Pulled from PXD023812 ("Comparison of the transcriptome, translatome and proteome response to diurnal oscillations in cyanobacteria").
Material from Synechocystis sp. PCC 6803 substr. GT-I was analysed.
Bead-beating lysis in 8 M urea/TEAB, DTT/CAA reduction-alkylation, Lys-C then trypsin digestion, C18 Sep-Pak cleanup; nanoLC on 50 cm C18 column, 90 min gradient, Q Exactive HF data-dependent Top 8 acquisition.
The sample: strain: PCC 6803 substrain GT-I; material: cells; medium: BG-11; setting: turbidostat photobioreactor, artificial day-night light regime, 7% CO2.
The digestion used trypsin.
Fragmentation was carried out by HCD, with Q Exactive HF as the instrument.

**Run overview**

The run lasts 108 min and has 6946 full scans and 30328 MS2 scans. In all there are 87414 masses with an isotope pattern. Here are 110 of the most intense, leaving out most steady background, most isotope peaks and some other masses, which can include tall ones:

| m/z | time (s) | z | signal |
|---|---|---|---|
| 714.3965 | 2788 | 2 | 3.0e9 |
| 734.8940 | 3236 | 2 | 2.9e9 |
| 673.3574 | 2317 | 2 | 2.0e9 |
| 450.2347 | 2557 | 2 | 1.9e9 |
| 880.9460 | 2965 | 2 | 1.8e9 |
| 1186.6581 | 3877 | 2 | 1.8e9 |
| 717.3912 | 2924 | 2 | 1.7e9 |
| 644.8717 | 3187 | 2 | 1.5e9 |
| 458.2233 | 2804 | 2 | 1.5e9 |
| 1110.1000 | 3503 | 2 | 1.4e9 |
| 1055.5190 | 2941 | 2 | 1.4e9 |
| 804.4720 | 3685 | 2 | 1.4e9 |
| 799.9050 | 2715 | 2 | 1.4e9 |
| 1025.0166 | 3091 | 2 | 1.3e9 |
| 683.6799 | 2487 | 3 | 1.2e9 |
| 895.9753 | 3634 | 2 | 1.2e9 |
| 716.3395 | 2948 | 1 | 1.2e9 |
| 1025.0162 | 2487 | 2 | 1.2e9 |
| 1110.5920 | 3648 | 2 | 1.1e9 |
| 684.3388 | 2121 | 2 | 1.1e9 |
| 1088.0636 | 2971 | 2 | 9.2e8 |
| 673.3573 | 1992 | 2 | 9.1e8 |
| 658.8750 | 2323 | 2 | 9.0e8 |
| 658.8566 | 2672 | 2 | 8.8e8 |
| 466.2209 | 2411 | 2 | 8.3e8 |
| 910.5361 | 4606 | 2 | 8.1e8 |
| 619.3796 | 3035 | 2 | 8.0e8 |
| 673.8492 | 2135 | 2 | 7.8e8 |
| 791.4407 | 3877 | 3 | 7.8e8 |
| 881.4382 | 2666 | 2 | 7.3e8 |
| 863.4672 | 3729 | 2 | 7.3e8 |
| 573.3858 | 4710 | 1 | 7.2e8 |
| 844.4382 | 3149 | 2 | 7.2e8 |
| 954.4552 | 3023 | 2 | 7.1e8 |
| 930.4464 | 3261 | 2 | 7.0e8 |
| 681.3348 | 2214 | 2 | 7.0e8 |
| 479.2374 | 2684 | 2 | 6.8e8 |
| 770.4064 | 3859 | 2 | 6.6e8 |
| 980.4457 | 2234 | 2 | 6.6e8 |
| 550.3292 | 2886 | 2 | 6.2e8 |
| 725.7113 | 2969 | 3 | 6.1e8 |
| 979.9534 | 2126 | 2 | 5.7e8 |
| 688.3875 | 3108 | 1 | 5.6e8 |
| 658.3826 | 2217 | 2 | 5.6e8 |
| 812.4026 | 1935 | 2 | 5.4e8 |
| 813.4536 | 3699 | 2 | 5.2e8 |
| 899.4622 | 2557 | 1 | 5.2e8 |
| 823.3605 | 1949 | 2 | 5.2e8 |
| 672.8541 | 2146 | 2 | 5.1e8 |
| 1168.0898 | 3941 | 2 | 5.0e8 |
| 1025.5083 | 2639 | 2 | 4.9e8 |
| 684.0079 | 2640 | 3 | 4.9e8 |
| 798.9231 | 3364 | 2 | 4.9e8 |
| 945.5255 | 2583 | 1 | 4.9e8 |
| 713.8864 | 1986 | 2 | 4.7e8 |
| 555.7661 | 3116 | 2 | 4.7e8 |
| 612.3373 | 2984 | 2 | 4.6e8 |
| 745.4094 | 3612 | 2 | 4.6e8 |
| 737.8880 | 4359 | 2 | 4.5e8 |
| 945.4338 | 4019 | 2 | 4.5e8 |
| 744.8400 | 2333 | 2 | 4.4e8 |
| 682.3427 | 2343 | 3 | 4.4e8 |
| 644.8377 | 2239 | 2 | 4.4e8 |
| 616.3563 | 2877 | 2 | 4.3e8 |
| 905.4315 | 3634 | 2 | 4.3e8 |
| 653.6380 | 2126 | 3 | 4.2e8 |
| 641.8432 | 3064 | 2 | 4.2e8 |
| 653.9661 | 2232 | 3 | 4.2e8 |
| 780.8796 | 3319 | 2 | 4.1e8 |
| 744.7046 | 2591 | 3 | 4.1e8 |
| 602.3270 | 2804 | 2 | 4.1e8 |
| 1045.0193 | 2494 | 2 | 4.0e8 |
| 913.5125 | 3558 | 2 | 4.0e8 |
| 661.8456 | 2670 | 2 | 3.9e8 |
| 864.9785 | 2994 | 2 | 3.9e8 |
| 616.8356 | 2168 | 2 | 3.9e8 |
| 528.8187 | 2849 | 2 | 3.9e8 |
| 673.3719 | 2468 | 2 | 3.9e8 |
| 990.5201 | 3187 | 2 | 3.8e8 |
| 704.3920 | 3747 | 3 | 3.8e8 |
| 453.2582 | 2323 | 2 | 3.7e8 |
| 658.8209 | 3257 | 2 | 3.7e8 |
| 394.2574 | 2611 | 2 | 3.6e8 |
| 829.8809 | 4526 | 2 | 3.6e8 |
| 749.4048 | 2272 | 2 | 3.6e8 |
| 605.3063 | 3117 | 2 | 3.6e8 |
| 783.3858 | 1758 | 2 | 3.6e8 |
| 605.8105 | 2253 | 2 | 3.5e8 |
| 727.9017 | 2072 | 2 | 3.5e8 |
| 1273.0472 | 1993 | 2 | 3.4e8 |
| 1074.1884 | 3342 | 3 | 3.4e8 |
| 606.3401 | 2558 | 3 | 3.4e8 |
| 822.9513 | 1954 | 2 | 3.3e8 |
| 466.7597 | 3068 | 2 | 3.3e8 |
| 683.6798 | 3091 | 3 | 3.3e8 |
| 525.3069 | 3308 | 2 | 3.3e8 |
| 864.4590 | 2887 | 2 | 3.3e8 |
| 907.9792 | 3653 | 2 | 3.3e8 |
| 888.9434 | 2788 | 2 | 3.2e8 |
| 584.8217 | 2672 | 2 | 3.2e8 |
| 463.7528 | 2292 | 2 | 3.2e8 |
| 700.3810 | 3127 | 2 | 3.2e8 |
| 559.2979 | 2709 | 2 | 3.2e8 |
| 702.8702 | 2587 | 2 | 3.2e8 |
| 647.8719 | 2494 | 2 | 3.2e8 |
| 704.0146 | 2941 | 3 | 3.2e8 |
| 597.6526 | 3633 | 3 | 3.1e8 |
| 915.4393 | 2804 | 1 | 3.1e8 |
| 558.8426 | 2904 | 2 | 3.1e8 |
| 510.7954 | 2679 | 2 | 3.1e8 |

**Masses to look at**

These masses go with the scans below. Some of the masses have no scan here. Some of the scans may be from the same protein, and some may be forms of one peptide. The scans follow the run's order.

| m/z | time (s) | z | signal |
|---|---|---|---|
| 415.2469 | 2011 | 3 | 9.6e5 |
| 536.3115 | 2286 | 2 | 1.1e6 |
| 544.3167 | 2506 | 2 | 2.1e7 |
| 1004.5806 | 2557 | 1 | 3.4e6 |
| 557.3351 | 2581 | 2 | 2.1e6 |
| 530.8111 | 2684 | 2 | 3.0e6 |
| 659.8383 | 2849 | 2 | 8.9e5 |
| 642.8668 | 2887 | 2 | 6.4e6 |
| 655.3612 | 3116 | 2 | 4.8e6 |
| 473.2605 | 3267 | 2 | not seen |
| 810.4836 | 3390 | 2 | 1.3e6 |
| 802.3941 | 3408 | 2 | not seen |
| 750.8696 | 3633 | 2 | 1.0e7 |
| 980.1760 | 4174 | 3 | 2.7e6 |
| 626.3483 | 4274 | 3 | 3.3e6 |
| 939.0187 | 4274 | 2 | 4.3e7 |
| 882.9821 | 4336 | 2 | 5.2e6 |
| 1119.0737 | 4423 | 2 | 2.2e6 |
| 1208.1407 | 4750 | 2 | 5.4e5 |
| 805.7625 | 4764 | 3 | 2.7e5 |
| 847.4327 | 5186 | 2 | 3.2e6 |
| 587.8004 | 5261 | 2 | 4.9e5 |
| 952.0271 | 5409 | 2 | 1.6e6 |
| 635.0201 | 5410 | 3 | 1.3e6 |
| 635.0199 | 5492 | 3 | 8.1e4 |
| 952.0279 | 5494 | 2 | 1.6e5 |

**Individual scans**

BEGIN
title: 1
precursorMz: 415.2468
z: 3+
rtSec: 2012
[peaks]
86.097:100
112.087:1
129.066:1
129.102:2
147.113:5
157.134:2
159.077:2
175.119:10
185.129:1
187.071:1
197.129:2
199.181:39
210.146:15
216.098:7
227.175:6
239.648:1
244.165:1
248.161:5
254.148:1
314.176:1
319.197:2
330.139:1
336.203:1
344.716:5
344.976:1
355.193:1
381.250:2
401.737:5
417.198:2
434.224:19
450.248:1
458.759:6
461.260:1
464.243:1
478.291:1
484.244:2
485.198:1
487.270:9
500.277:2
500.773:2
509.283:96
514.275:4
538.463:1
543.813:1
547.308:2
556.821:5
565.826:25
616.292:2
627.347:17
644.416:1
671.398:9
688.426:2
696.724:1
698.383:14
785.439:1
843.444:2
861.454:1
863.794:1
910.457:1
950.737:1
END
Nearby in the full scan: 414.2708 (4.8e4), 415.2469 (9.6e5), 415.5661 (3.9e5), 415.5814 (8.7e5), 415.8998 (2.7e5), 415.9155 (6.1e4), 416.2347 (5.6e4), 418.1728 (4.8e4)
Identified fragments:
imm L/I: 86.097
y8^2: 509.283
a2: 199.181
y9^2: 565.826
y1: 175.119
y5-NH3: 671.398
internal TN: 216.098
y7^2: 458.759
b2: 227.175
y6^2: 401.737
y5^2: 344.716
y9-H2O^2: 556.821
y8-NH3^2: 500.773
y5: 688.426
y8-H2O^2: 500.277
internal TNN: 330.139
y6-NH3: 785.439
imm R-NH3: 112.087
y3-NH3: 461.260
y3: 478.291
y3^2: 239.648
y7-NH3^2: 450.248
y5-NH3^2: 336.203
Top hit: LITNNPIFRR (99%)

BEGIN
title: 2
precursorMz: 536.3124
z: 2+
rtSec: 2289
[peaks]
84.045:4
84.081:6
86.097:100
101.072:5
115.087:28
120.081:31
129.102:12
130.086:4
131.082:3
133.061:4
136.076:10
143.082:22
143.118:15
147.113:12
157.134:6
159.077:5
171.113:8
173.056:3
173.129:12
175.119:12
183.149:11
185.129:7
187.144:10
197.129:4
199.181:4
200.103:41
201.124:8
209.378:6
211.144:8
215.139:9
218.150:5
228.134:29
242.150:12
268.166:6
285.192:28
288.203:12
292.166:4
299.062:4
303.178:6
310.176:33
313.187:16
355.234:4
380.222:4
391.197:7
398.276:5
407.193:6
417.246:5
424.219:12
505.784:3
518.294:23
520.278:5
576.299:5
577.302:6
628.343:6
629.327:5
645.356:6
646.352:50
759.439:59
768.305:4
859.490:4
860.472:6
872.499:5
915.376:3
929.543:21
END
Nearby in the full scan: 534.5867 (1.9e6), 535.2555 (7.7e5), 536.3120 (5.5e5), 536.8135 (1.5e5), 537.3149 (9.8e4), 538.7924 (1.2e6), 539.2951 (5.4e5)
Identified fragments:
imm L/I: 86.097
y6: 759.439
y5: 646.352
b3: 200.103
a4: 285.192
a2: 115.087
y4: 518.294
b2: 143.082
y8: 929.543
b4: 313.187
internal GL-CO: 143.118
y2: 288.203
y1: 175.119
internal LQ: 242.150
internal GL: 171.113
y5-H2O: 628.343
y5-NH3: 629.327
imm Q: 101.072
y3: 417.246
internal LLQ: 355.234
imm E-H2O: 84.045
y6^2: 380.222
Top hit: AAGLLQTELR (99%)

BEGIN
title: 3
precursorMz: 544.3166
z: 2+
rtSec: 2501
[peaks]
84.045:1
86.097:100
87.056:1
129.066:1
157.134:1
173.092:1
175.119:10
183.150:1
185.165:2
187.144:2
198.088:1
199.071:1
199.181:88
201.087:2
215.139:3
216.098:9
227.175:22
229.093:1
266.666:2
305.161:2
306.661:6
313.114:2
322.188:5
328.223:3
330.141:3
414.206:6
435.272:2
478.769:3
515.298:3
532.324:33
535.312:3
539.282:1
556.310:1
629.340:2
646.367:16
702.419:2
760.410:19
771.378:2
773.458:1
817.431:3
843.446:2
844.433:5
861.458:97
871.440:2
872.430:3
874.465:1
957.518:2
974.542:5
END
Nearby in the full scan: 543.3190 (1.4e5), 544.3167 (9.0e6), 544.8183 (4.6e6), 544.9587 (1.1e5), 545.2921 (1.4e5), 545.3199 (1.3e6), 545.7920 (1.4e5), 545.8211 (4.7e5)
Compared with scan 1, the neutral mass is about 156.10 Da lighter. Recurring here: that scan's b2 and y1. Moved by the same mass, divided by the ion's charge: that scan's y3 to 322.188 (y2 here), y5 to 532.324 (y4 here), y5^2 to 266.666 (y4^2 here).
Identified fragments:
imm L/I: 86.097
y7: 861.458
a2: 199.181
y4: 532.324
b2: 227.175
y6: 760.410
y5: 646.367
y1: 175.119
internal TN: 216.098
y2: 322.188
y7-NH3: 844.433
y8: 974.542
internal IT: 215.139
y4-NH3: 515.298
internal TNN: 330.141
parent-H2O^2: 535.312
b3: 328.223
y8-H2O^2: 478.769
internal IT-CO: 187.144
y4^2: 266.666
y3: 435.272
y5-NH3: 629.340
y7-H2O: 843.446
y2-NH3: 305.161
y8-NH3: 957.518
imm N: 87.056
b5-NH3: 539.282
internal NN: 229.093
internal TN-H2O: 198.088
b5: 556.310
Top hit: LITNNPIFR (99%)

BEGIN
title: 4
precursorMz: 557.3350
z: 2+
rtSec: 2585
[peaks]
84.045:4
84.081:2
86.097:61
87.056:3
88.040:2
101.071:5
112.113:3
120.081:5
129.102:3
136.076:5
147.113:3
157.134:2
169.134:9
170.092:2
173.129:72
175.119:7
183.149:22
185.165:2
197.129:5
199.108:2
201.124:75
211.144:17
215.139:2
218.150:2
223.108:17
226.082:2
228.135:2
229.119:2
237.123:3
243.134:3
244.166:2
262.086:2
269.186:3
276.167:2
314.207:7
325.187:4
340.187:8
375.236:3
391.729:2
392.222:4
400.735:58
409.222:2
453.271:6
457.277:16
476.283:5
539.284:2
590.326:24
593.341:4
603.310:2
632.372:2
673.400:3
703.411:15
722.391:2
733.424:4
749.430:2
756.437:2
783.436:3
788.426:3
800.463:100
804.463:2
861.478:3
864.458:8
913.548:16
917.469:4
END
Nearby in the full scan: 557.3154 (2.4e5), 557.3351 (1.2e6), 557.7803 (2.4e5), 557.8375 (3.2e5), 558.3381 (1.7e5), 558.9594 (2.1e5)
Identified fragments:
y7: 800.463
b2: 201.124
a2: 173.129
imm L/I: 86.097
y7^2: 400.735
y5: 590.326
internal LP-CO: 183.149
internal LP: 211.144
y8: 913.548
y8^2: 457.277
y6: 703.411
y1: 175.119
b3: 314.207
y4: 476.283
y7-NH3^2: 392.222
internal PLN: 325.187
imm N: 87.056
y7-NH3: 783.436
y3: 375.236
y2: 276.167
y7-H2O^2: 391.729
internal LN: 228.135
Top hit: SILPLNTVTR (99%)

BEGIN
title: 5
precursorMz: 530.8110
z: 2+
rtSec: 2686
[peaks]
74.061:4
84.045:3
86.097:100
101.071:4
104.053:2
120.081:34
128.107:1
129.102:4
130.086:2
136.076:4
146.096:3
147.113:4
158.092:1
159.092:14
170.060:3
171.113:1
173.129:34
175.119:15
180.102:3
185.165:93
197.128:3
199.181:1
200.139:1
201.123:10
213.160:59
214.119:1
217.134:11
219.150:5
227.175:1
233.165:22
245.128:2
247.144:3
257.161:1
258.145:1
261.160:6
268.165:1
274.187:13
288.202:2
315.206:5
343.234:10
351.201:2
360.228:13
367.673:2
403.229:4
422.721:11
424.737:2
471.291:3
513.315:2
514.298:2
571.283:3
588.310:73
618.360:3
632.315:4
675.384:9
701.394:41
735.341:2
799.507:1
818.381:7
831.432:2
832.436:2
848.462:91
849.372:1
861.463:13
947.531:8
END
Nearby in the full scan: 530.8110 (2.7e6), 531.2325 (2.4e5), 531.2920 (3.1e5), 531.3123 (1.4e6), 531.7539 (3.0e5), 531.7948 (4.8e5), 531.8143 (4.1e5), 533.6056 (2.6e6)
Identified fragments:
imm L/I: 86.097
a2: 185.165
y7: 848.462
y5: 588.310
b2: 213.160
y6: 701.394
imm F: 120.081
internal FL-CO: 233.165
y1: 175.119
b3: 360.228
y2: 274.187
y8: 947.531
internal FL: 261.160
internal VF-CO: 219.150
y3: 403.229
imm Q: 101.071
internal VF: 247.144
y5-NH3: 571.283
imm E-H2O: 84.045
y6^2: 351.201
y7-NH3 iso1: 832.436
y7-NH3: 831.432
y7^2: 424.737
y2-NH3: 257.161
y1-NH3: 158.092
internal LG: 171.113
Top hit: IVFLGQEVR (99%)
Probably mixed in: TVWGFGAPVK, charge 2, m/z 531.29; its peaks: y1 147.113, b2 201.123, y3 343.234, y5 471.291, y6 618.360, y7 675.384, y8 861.463

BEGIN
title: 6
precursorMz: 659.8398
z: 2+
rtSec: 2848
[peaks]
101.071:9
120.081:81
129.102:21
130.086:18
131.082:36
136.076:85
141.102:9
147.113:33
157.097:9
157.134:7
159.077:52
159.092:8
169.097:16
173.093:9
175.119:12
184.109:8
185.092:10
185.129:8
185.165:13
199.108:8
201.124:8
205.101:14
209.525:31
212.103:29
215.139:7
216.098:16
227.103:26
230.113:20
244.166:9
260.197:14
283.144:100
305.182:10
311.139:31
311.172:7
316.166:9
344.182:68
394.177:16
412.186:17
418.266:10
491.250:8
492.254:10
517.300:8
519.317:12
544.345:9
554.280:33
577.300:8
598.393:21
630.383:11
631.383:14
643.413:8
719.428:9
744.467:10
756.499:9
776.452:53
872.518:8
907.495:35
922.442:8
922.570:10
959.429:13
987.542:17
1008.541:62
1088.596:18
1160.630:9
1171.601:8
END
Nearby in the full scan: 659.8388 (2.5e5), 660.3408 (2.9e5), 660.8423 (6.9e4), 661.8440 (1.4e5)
Identified fragments:
a2: 283.144
imm Y: 136.076
imm F: 120.081
y10: 1008.541
y8: 776.452
internal GT: 159.077
internal GT-CO: 131.082
y9: 907.495
y1: 147.113
b2: 311.139
y1-H2O: 129.102
y1-NH3: 130.086
b3: 412.186
b3-H2O: 394.177
y5: 519.317
y4: 418.266
y3: 305.182
y7: 719.428
internal SL: 201.124
y11-H2O^2: 577.300
y11: 1171.601
internal LT: 215.139
Top hit: FYTMGSLTLGTK (99%)

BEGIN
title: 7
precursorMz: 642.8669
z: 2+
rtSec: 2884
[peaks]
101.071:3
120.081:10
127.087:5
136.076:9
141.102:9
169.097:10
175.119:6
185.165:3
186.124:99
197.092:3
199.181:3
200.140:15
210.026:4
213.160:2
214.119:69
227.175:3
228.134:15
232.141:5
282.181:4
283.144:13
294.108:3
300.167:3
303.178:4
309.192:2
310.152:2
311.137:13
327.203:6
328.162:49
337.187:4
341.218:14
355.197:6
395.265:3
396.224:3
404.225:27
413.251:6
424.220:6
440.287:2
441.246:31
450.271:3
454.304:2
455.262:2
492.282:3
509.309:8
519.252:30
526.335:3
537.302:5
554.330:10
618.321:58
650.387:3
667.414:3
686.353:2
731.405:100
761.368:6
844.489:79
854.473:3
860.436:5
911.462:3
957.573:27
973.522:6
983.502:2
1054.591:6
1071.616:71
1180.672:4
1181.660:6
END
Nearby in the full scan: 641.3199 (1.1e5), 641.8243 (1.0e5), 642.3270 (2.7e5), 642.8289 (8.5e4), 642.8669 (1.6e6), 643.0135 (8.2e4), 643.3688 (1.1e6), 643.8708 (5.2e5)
Identified fragments:
y7: 731.405
a2: 186.124
y8: 844.489
y10: 1071.616
b2: 214.119
y6: 618.321
b3: 328.162
b4: 441.246
y5: 519.252
y4: 404.225
y9: 957.573
internal NL-CO: 200.140
internal NL: 228.134
internal NLL: 341.218
b3-NH3: 311.137
b5: 554.330
internal VNL: 327.203
y10-NH3: 1054.591
y1: 175.119
b4-NH3: 424.220
a4: 413.251
b5-NH3: 537.302
y2: 232.141
y3: 303.178
b6: 667.414
internal LL-CO: 199.181
internal LV-CO: 185.165
a3: 300.167
b2-NH3: 197.092
internal LL: 227.175
b6-NH3: 650.387
a5: 526.335
internal NLLL: 454.304
b3-H2O: 310.152
internal VNLL: 440.287
internal LV: 213.160
Top hit: NVNLLLVDTAGR (99%)

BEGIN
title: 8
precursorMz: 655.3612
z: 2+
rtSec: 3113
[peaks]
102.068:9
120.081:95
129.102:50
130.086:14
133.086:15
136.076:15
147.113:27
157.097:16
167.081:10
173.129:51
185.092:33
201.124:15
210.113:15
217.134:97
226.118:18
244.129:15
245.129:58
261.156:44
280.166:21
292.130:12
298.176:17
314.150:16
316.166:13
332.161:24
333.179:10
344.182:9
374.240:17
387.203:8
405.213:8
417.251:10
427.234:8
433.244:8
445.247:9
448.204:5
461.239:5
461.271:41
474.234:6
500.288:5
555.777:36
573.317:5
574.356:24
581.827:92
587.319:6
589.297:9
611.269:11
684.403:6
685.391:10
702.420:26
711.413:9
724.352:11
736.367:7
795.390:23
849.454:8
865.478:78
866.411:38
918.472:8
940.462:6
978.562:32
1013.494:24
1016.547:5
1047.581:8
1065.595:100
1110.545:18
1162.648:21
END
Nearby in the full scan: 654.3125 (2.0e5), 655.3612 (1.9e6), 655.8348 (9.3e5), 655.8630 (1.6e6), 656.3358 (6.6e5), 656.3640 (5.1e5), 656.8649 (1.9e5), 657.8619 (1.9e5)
Identified fragments:
y9: 1065.595
a2: 217.134
imm F: 120.081
y10^2: 581.827
y7: 865.478
b2: 245.129
y1-H2O: 129.102
y2: 261.156
y4: 461.271
internal PS: 185.092
y8: 978.562
y1: 147.113
y6: 702.420
b3: 332.161
y5: 574.356
y10: 1162.648
y3: 374.240
b3-H2O: 314.150
internal PS-CO: 157.097
imm Y: 136.076
y2-NH3: 244.129
y1-NH3: 130.086
internal YQ: 292.130
a4: 417.251
internal PS-H2O: 167.081
y6-NH3: 685.391
internal PSLYQ: 589.297
b4: 445.247
b8-H2O: 918.472
b4-H2O: 427.234
y7^2: 433.244
internal LYQ: 405.213
y9-H2O: 1047.581
b7: 849.454
b6: 736.367
y6-H2O: 684.403
y10-NH3^2: 573.317
internal PSLY: 461.239
Top hit: FPSLYQLSLNK (99%)
Probably mixed in: SLPFAALYDGEK, charge 2, m/z 655.84; its peaks: b2 201.124, b3 298.176, y3 333.179, y4 448.204, b6 587.319, y5 611.269, y6 724.352, y7 795.390, y9 1013.494, y10 1110.545

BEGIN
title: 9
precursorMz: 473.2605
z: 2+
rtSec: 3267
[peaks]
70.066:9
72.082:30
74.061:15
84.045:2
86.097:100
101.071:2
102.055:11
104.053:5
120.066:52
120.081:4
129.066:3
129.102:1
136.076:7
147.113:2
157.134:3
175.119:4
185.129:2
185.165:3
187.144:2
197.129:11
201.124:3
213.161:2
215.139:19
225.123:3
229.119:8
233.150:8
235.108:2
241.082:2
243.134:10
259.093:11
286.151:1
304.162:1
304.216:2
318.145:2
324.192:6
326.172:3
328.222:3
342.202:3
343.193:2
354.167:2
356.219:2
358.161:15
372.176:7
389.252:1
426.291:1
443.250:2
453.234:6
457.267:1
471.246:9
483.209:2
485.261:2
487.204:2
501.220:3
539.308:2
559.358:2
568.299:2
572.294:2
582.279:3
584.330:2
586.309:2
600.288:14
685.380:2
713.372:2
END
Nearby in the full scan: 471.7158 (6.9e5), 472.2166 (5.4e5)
Identified fragments:
imm L/I: 86.097
y1: 120.066
imm V: 72.082
a2: 215.139
internal VEE: 358.161
imm T: 74.061
b5: 600.288
a1: 102.055
internal EE: 259.093
b2: 243.134
b4: 471.246
internal VE: 229.119
y2: 233.150
internal EEI: 372.176
b3-H2O: 324.192
b4-H2O: 453.234
b5-H2O: 582.279
internal VE-CO: 201.124
b3: 342.202
internal IV-CO: 185.165
y3-H2O: 328.222
b2-H2O: 225.123
imm E-H2O: 84.045
y5-H2O: 586.309
internal EEI-H2O: 354.167
a5: 572.294
internal EEIL: 485.261
y6-H2O: 685.380
internal EIL: 356.219
a4: 443.250
b6: 713.372
internal EE-H2O: 241.082
internal IV: 213.161
y4-H2O: 457.267
Top hit: EIVEEILT (99%)

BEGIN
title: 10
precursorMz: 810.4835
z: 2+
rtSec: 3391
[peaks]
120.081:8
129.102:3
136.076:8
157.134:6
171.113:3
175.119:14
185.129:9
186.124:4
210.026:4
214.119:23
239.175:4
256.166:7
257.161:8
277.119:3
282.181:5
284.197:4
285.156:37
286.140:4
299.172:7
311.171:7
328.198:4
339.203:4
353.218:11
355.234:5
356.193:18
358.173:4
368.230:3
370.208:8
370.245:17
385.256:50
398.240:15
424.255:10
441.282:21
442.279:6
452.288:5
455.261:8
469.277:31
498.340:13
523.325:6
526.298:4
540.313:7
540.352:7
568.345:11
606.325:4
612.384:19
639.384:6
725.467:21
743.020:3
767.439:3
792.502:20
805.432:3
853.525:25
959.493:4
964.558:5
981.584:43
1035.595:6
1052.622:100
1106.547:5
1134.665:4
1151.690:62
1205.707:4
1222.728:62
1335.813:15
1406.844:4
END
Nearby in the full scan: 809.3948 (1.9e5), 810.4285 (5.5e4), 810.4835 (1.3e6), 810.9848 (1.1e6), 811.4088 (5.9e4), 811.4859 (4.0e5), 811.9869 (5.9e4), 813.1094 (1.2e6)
Identified fragments:
y9: 1052.622
y10: 1151.690
y11: 1222.728
y3: 385.256
y8: 981.584
b4: 285.156
b6: 469.277
y7: 853.525
b3: 214.119
a6: 441.282
y6: 725.467
y5: 612.384
internal QLN: 356.193
a5: 370.245
b5: 398.240
y12: 1335.813
y1: 175.119
y4: 498.340
b7: 568.345
internal AL: 185.129
a4: 257.161
internal QQL: 370.208
internal VAQ: 299.172
a7: 540.352
internal ALA: 256.166
y9-NH3: 1035.595
internal AL-CO: 157.134
b8: 639.384
y8-NH3: 964.558
internal VALA: 355.234
y13: 1406.844
internal VAL: 284.197
a3: 186.124
y11-NH3: 1205.707
y10-NH3: 1134.665
b9: 767.439
y3-NH3: 368.230
internal VA: 171.113
Top hit: GGVALAVAQQLNLPIR (99%)

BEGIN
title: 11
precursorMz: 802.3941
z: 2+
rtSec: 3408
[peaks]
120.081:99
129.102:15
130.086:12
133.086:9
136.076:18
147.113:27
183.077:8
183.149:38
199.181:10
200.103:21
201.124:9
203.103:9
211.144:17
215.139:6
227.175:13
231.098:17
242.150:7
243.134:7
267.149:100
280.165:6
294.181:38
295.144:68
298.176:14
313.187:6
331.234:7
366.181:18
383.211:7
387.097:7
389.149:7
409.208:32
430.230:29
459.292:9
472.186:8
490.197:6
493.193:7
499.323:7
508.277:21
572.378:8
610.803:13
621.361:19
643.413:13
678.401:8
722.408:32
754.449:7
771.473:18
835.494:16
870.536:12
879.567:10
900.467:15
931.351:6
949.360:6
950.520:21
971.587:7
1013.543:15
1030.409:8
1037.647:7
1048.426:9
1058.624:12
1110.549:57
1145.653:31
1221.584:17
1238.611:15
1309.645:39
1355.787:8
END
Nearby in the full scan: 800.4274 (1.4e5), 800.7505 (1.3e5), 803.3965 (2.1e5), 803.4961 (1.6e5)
Identified fragments:
a2: 267.149
imm F: 120.081
b2: 295.144
y9: 1110.549
y11: 1309.645
y2: 294.181
y3: 409.208
y6: 722.408
y1: 147.113
y8: 950.520
y4: 508.277
internal AQ: 200.103
y5: 621.361
b3: 366.181
y10-NH3: 1221.584
y7: 835.494
y10: 1238.611
y1-H2O: 129.102
y10-H2O^2: 610.803
y1-NH3: 130.086
internal C[Carbamidomethyl]DI: 389.149
internal C[Carbamidomethyl]DIT: 490.197
internal IT: 215.139
Top hit: FFAQC[Carbamidomethyl]DITLVDFK (99%)

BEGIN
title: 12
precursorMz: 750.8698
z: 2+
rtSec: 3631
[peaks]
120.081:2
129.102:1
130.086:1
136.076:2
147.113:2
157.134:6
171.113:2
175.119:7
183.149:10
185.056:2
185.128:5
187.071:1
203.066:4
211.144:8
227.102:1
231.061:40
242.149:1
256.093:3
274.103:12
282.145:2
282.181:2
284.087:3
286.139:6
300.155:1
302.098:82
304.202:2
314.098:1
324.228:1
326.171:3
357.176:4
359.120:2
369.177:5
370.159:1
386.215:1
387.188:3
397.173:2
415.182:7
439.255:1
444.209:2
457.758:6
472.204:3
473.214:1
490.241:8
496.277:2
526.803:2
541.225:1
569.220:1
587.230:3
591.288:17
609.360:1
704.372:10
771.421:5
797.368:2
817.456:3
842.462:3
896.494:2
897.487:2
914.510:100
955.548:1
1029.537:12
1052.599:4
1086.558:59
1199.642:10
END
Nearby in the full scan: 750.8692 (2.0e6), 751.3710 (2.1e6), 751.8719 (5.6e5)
Identified fragments:
y7: 914.510
b3: 302.098
y9: 1086.558
b2: 231.061
y4: 591.288
y8: 1029.537
a3: 274.103
internal PL-CO: 183.149
y10: 1199.642
y5: 704.372
y3: 490.241
internal PL: 211.144
y1: 175.119
b4: 415.182
internal LGD: 286.139
internal AL-CO: 157.134
y7^2: 457.758
internal AL: 185.128
internal DALG: 357.176
a2: 203.066
y6: 817.456
b3-H2O: 284.087
a4: 387.188
internal DPL: 326.171
b5: 472.204
b6: 587.230
y7-NH3: 897.487
y7-H2O: 896.494
b8: 797.368
a5: 444.209
internal LG: 171.113
b4-H2O: 397.173
internal DA: 187.071
internal DPLL: 439.255
b6-H2O: 569.220
internal PLL: 324.228
internal DAL: 300.155
internal ALG: 242.149
y3-NH3: 473.214
Top hit: DDALGDPLLTWER (99%)

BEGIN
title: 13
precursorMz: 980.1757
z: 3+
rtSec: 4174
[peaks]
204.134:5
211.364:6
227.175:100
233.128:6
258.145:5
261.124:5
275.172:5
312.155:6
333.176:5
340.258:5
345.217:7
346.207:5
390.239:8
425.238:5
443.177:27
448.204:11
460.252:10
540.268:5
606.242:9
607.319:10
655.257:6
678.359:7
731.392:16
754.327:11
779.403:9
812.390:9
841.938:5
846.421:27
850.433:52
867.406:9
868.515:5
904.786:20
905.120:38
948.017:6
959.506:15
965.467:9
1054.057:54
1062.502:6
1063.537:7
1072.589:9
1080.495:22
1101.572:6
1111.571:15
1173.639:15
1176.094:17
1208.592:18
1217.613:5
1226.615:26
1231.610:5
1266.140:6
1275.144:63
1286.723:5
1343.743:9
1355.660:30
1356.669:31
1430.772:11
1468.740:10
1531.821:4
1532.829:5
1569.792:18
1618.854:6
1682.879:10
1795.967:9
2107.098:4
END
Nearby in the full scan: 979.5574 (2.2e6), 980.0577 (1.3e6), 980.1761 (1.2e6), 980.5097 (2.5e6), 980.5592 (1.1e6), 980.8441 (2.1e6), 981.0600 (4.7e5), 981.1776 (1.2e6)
Identified fragments:
b2: 227.175
y23^2: 1275.144
y19^2: 1054.057
y23^3: 850.433
y24^3 iso1: 905.120
y24^2: 1356.669
y12: 1355.660
internal PTED: 443.177
y22^2: 1226.615
y10: 1080.495
y24^3: 904.786
y11: 1208.592
y14: 1569.792
y21^2: 1176.094
y20^2: 1111.571
y13: 1468.740
y5: 607.319
y4: 460.252
y15: 1682.879
y9: 965.467
y7: 779.403
y16: 1795.967
b3: 390.239
y6: 678.359
internal YP-CO: 233.128
internal PTEDPD: 655.257
y23-H2O^2: 1266.140
y17^2: 948.017
internal PDV: 312.155
y3: 346.207
y2: 275.172
y22-H2O^2: 1217.613
internal PDVL: 425.238
internal YP: 261.124
y15^2: 841.938
y2-NH3: 258.145
y19: 2107.098
Top hit: ILYPTEDPDVLLTIFKDDATAFNAQK (99%)

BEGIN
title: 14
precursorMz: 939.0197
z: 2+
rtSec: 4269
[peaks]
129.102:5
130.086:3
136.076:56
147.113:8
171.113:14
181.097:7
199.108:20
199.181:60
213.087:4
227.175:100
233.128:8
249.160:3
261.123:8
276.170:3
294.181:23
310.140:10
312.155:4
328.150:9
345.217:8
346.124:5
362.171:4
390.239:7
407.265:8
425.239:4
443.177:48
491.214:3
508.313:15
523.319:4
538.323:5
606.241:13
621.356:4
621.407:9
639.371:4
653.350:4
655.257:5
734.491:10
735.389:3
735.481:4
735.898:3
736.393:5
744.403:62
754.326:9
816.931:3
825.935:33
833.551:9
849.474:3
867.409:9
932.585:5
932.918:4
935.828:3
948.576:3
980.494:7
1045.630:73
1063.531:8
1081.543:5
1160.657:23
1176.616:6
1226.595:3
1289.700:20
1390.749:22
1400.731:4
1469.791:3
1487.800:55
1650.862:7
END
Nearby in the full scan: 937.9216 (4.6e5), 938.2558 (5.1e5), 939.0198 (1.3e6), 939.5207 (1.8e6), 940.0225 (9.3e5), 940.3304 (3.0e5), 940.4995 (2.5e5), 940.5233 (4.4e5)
Compared with scan 13, the neutral mass is about 1061.48 Da lighter. The peaks in common include that scan's b2 and b3. Shifted by that mass: that scan's y11 to 147.113 (y1 here), y12 to 294.181 (y2 here), y13 to 407.265 (y3 here), y14 to 508.313 (y4 here), y19 to 1045.630 (y9 here).
Identified fragments:
b2: 227.175
y9: 1045.630
y13^2: 744.403
a2: 199.181
imm Y: 136.076
y13: 1487.800
internal PTED: 443.177
y14^2: 825.935
y10: 1160.657
y2: 294.181
y12: 1390.749
y11: 1289.700
internal PT: 199.108
y4: 508.313
internal PT-CO: 171.113
internal PTE-H2O: 310.140
internal PTE: 328.150
y7: 833.551
y3: 407.265
y1: 147.113
internal YP-CO: 233.128
internal YP: 261.123
b3: 390.239
y14: 1650.862
internal PT-H2O: 181.097
internal PDVLL: 538.323
internal TED: 346.124
y1-H2O: 129.102
internal PTEDPD: 655.257
y9^2: 523.319
internal PDVL: 425.239
internal DP: 213.087
internal PDVLLT: 639.371
internal PDV: 312.155
internal YPT: 362.171
y14-H2O^2: 816.931
y1-NH3: 130.086
internal YPTE: 491.214
y8: 948.576
y13-H2O: 1469.791
y2-H2O: 276.170
Top hit: ILYPTEDPDVLLTIFK (99%)

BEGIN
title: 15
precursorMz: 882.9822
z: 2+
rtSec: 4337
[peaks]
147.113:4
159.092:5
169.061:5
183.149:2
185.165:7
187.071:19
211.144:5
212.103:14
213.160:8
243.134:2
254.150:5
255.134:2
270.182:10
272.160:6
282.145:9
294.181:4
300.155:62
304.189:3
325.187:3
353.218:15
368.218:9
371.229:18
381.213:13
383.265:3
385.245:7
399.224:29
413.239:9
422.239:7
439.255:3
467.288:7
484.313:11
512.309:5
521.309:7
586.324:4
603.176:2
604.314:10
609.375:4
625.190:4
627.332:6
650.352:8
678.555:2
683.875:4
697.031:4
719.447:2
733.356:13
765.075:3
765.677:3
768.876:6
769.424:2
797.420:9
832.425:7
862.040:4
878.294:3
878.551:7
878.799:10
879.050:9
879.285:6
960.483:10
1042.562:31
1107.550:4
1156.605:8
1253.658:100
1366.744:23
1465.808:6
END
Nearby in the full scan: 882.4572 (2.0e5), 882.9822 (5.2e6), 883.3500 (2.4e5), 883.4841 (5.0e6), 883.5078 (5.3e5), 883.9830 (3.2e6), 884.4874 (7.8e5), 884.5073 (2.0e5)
Identified fragments:
y10: 1253.658
b3: 300.155
y8: 1042.562
b4: 399.224
y11: 1366.744
b2: 187.071
a4: 371.229
internal PN: 212.103
b4-H2O: 381.213
y5: 733.356
a5: 484.313
y4: 604.314
internal GLV: 270.182
b3-H2O: 282.145
internal LV: 213.160
internal PNPLVE: 650.352
y9: 1156.605
internal LPNP: 422.239
internal PNPLV: 521.309
y6: 832.425
internal LV-CO: 185.165
y12: 1465.808
a3: 272.160
y10^2: 627.332
b5: 512.309
internal LP: 211.144
b2-H2O: 169.061
y2: 294.181
y11^2: 683.875
y1: 147.113
internal PLVEF: 586.324
internal LPN: 325.187
internal GLVL: 383.265
internal PLVE: 439.255
internal LP-CO: 183.149
Top hit: EGLVLPNPLVEFYFK (99%)

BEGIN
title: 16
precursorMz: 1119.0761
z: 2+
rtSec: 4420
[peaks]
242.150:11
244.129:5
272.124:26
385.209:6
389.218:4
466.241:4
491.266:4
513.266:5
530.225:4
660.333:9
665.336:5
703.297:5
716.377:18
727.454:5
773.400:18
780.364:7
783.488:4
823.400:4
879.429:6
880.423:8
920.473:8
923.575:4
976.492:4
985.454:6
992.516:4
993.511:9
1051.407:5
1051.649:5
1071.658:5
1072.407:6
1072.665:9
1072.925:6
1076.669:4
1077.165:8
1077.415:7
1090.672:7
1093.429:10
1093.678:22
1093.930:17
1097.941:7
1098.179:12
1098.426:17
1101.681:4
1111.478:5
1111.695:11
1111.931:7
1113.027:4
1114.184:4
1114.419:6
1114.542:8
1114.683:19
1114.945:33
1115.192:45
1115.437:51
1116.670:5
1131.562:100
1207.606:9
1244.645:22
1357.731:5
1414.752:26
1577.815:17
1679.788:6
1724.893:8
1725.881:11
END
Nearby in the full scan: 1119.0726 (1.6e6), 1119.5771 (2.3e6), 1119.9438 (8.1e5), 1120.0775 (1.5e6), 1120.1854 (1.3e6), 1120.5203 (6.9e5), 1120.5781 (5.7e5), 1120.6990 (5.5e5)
Identified fragments:
y11: 1131.562
y14: 1414.752
b3: 272.124
y12: 1244.645
y7: 716.377
y8: 773.400
y15: 1577.815
internal LQ: 242.150
b9: 993.511
b6: 660.333
y9: 920.473
y16: 1724.893
b8: 880.423
y11-NH3: 1114.542
b4: 385.209
b5: 513.266
a3: 244.129
y13: 1357.731
internal LQF: 389.218
y4: 491.266
b7: 823.400
Top hit: DGVLQFYGLLPNFGPGAMNVK (99%)

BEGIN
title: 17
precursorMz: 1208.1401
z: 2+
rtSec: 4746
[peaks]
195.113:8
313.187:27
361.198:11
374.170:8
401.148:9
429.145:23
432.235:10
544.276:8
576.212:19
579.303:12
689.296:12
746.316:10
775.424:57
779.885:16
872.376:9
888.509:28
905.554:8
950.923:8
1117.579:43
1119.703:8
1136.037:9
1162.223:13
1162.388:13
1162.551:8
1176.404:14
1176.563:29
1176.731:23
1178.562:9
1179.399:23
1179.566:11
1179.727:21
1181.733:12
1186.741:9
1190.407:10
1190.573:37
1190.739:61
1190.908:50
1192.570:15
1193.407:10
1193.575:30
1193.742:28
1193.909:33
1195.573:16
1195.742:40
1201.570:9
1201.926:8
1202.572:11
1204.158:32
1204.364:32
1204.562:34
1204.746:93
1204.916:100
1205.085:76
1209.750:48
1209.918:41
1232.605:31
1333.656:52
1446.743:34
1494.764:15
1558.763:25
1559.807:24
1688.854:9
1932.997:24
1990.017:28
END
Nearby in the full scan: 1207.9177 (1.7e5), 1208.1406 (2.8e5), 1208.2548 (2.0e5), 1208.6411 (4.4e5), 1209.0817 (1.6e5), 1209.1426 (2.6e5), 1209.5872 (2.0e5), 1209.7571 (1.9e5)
Identified fragments:
y6: 775.424
y12: 1333.656
y10: 1117.579
y13: 1446.743
y11: 1232.605
y7: 888.509
y18: 1990.017
b3: 313.187
y17: 1932.997
y14: 1559.807
y4: 579.303
y2: 361.198
y3: 432.235
y15: 1688.854
internal PFE: 374.170
Top hit: IAQLGPFELLTDGGDIPVFAWR (99%)

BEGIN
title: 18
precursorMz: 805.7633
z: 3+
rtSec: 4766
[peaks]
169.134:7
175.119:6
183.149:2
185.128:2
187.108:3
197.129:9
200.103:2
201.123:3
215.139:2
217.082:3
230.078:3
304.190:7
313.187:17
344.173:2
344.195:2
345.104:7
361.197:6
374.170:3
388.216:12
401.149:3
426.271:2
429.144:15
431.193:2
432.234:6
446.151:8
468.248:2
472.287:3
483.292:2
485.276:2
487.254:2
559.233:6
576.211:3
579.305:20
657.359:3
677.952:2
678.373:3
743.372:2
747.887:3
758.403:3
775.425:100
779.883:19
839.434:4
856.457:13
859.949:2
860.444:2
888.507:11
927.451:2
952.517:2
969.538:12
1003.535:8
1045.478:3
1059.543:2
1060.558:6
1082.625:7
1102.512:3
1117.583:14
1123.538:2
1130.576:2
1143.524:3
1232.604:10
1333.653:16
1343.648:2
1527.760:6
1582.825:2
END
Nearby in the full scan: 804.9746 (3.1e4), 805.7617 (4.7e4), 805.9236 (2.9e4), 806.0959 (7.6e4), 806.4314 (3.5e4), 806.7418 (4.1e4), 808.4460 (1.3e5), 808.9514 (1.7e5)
Same neutral mass as scan 17, in a different charge state and at about the same time. Shared peaks include scan 17's y2, y3, y4, y6, y7, y10, y11 and y12.
Identified fragments:
y6: 775.425
y4: 579.305
b3: 313.187
y12: 1333.653
y10: 1117.583
b8: 856.457
b9: 969.538
y6^2: 388.216
y7: 888.507
y11: 1232.604
internal PV: 197.129
y8: 1003.535
b10: 1082.625
internal DGGD: 345.104
internal PV-CO: 169.134
b15: 1527.760
y2: 361.197
y9: 1060.558
y1: 175.119
y3: 432.234
b8-NH3: 839.434
internal TD: 217.082
y6-NH3: 758.403
internal PFE: 374.170
y5: 678.373
internal DGG: 230.078
internal AQ: 200.103
b9-NH3: 952.517
internal PFEL: 487.254
b2: 185.128
internal PVF: 344.195
b5: 483.292
internal LT: 215.139
internal GPFE: 431.193
y2-NH3: 344.173
b4: 426.271
Top hit: IAQLGPFELLTDGGDIPVFAWR (99%)

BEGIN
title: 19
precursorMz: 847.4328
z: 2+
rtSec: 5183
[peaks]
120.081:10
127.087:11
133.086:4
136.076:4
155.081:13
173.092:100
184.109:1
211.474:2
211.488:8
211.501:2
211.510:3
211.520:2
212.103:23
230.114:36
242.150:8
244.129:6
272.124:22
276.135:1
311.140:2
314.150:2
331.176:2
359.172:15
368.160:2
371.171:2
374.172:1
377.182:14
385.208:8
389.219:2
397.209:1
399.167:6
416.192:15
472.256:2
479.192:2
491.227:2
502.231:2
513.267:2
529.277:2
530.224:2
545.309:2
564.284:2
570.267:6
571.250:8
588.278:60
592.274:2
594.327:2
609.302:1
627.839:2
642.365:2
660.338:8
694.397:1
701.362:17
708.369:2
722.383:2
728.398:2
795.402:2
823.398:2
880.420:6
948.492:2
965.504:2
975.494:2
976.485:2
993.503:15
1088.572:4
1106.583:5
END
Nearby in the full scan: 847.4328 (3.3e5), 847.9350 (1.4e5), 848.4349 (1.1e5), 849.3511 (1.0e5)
Against scan 16, this peptide measures about 543.29 Da lighter. Recurring here: scan 16's b3, b4, b5, b6, b7, b8 and b9. Shifted by that mass: that scan's y7 to 173.092 (y2 here), y8 to 230.114 (y3 here), y9 to 377.182 (y4 here), y11 to 588.278 (y6 here), y12 to 701.362 (y7 here).
Identified fragments:
y2: 173.092
y6: 588.278
y3: 230.114
y3-H2O: 212.103
b3: 272.124
y7: 701.362
y4-H2O: 359.172
b9: 993.503
internal PNFG: 416.192
y4: 377.182
y2-H2O: 155.081
imm F: 120.081
b4: 385.208
b6: 660.338
internal LQ: 242.150
y6-NH3: 571.250
b8: 880.420
a3: 244.129
b10: 1106.583
imm Y: 136.076
b10-H2O: 1088.572
b5: 513.267
b7: 823.398
a9: 965.504
b9-NH3: 976.485
b9-H2O: 975.494
internal LQF: 389.219
y5: 491.227
a7: 795.402
internal LPNF: 472.256
internal FY: 311.140
internal FYG: 368.160
internal QF: 276.135
Top hit: DGVLQFYGLLPNFGPG (99%)

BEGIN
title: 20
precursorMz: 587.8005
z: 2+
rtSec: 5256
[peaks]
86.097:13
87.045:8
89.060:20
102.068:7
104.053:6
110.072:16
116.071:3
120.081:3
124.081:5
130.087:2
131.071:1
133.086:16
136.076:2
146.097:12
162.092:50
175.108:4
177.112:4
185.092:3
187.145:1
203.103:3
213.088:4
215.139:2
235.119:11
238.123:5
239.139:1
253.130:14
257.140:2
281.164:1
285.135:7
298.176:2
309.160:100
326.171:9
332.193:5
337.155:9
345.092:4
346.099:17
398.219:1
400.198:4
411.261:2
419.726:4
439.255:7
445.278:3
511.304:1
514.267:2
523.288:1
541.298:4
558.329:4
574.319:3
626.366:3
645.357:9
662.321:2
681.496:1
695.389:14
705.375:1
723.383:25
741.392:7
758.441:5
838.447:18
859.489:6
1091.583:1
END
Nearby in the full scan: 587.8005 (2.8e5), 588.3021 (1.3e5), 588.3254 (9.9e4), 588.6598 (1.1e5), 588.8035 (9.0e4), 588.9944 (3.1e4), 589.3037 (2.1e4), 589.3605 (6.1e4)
Identified fragments:
a2: 309.160
y6-H2O: 723.383
y7: 838.447
imm H: 110.072
y2: 253.130
imm L/I: 86.097
a1: 146.097
y2-H2O: 235.119
internal PDL: 326.171
b2: 337.155
internal PDLL: 439.255
internal FH: 285.135
y6: 741.392
y7^2: 419.726
internal PD: 213.088
y3: 400.198
y1: 116.071
internal PD-CO: 185.092
y5: 626.366
imm F: 120.081
b5: 662.321
imm Y: 136.076
internal FH-CO: 257.140
internal LLFH: 511.304
internal LFH: 398.219
Top hit: [Delta:H(2)C(2)]-FYPDLLFHP (70%); else something unlisted (30%)

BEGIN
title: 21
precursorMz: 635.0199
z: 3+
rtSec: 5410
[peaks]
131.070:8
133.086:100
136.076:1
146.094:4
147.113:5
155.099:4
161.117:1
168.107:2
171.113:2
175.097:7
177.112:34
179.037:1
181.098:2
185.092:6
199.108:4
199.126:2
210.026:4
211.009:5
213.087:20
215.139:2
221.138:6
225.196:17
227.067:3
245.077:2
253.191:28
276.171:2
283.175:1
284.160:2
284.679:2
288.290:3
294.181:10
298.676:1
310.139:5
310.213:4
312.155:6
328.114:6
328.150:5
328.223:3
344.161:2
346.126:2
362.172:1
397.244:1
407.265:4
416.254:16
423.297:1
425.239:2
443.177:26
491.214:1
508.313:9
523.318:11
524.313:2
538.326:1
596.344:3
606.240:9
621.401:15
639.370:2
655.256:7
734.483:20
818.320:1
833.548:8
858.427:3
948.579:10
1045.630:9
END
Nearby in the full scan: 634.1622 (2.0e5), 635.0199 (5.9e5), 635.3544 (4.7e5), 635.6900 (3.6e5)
Against scan 14, this peptide measures about 26.01 Da heavier. Shared peaks include scan 14's y1, y2, y3, y4, y7, y8, y9 and y9^2. Moved by the same mass: scan 14's b2 to 253.191, b3 to 416.254.
Identified fragments:
b2: 253.191
internal PTED: 443.177
y6: 734.483
a2: 225.196
b3: 416.254
y5: 621.401
y9^2: 523.318
y2: 294.181
y8: 948.579
y4: 508.313
y9: 1045.630
y7: 833.548
internal PTEDPD: 655.256
internal PDV: 312.155
internal DPD: 328.114
internal PTE-H2O: 310.139
y1: 147.113
internal PTE: 328.150
internal LLT-H2O: 310.213
y3: 407.265
b5-H2O: 596.344
b7: 858.427
internal LLT: 328.223
internal YPT-H2O: 344.161
internal PDVL: 425.239
internal PDVLLT: 639.370
y2-H2O: 276.171
internal TED: 346.126
imm Y: 136.076
internal PDVLL: 538.326
internal YPTE: 491.214
internal YPT: 362.172
Top hit: [Delta:H(2)C(2)]-ILYPTEDPDVLLTIFK (90%)

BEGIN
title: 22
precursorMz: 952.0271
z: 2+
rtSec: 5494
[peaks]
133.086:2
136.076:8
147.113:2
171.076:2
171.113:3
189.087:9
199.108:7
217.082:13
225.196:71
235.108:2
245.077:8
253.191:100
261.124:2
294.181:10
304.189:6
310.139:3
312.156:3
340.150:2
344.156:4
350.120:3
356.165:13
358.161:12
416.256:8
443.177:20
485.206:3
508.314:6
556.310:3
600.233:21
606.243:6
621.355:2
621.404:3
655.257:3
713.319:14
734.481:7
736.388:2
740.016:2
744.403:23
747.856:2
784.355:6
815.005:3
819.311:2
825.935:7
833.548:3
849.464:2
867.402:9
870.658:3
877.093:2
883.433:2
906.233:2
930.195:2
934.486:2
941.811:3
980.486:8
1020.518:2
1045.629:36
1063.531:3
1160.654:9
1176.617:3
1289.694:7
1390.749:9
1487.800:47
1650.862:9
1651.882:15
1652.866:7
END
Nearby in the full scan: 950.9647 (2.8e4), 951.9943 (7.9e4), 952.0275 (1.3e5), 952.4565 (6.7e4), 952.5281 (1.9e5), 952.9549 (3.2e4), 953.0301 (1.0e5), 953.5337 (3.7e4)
The same neutral mass as scan 21, in a different charge state. Recurring here: scan 21's b2, b3, y1, y2, y4, y6, y7 and y9.
Identified fragments:
b2: 253.191
a2: 225.196
y13: 1487.800
y9: 1045.629
y13^2: 744.403
internal PTED: 443.177
internal ED-CO: 217.082
y2: 294.181
y12: 1390.749
y14: 1650.862
y10: 1160.654
b3: 416.256
internal ED: 245.077
imm Y: 136.076
y6: 734.481
y11: 1289.694
internal PT: 199.108
y14^2: 825.935
y4: 508.314
y7: 833.548
internal PDV: 312.156
internal PT-CO: 171.113
internal PTEDPD: 655.257
y1: 147.113
internal YP: 261.124
Top hit: [Delta:H(2)C(2)]-ILYPTEDPDVLLTIFK (85%); else something unlisted (15%)

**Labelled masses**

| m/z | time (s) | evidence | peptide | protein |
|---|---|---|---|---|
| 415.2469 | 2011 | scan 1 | LITNNPIFRR | ndhH |
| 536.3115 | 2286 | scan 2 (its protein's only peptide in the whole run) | AAGLLQTELR | trmFO (rests on one peptide) |
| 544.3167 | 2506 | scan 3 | LITNNPIFR | ndhH |
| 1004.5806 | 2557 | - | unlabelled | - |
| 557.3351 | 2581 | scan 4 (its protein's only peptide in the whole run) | SILPLNTVTR | thyX (rests on one peptide) |
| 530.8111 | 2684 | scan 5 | IVFLGQEVR | clpP1 |
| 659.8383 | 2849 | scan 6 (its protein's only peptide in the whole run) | FYTMGSLTLGTK | Slr1613 protein (P72891) (rests on one peptide) |
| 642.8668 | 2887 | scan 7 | NVNLLLVDTAGR | ftsY |
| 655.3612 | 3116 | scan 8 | FPSLYQLSLNK | ndhF |
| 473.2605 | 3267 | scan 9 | EIVEEILT | ParA family chromosome partitioning protein (Q6YRW8) |
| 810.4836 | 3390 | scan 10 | GGVALAVAQQLNLPIR | ftsY |
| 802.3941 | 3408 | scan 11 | FFAQC[Carbamidomethyl]DITLVDFK | purC |
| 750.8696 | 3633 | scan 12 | DDALGDPLLTWER | purC |
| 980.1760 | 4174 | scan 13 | ILYPTEDPDVLLTIFKDDATAFNAQK | purC |
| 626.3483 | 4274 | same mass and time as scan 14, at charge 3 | ILYPTEDPDVLLTIFK | purC |
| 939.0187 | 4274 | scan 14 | ILYPTEDPDVLLTIFK | purC |
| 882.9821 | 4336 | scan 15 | EGLVLPNPLVEFYFK | purC |
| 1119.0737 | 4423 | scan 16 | DGVLQFYGLLPNFGPGAMNVK | ndhF |
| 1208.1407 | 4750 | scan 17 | IAQLGPFELLTDGGDIPVFAWR | gad |
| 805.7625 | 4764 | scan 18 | IAQLGPFELLTDGGDIPVFAWR | gad |
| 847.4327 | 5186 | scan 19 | DGVLQFYGLLPNFGPG | ndhF |
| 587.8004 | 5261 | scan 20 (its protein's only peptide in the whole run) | [Delta:H(2)C(2)]-FYPDLLFHP (uncertain) | psaJ, if the peptide is right (rests on one peptide) |
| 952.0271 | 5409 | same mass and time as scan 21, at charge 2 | [Delta:H(2)C(2)]-ILYPTEDPDVLLTIFK | purC |
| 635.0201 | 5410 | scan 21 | [Delta:H(2)C(2)]-ILYPTEDPDVLLTIFK | purC |
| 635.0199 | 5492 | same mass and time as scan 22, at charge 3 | [Delta:H(2)C(2)]-ILYPTEDPDVLLTIFK | purC |
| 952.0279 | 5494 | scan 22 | [Delta:H(2)C(2)]-ILYPTEDPDVLLTIFK | purC |

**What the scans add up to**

- Scans 1 and 3: 2 peptides of NAD(P)H-quinone oxidoreductase subunit H (ndhH, P27724). These scans cover residues 193-202 of its 394 residues.
- Scans 7 and 10: 2 peptides of Signal recognition particle receptor FtsY (ftsY, P73930). These scans cover residues 384-395 and 463-478 of its 504 residues.
- Scans 8, 16 and 19: 3 peptides of NAD(P)H-quinone oxidoreductase chain 5 (ndhF, Q55429). These scans cover residues 467-487 and 594-604 of its 681 residues.
- Scans 11, 12, 13, 14, 15, 21 and 22: 5 peptides of Phosphoribosylaminoimidazole-succinocarboxamide synthase (purC, P73471). These scans cover residues 27-52, 122-149 and 178-190 of its 264 residues.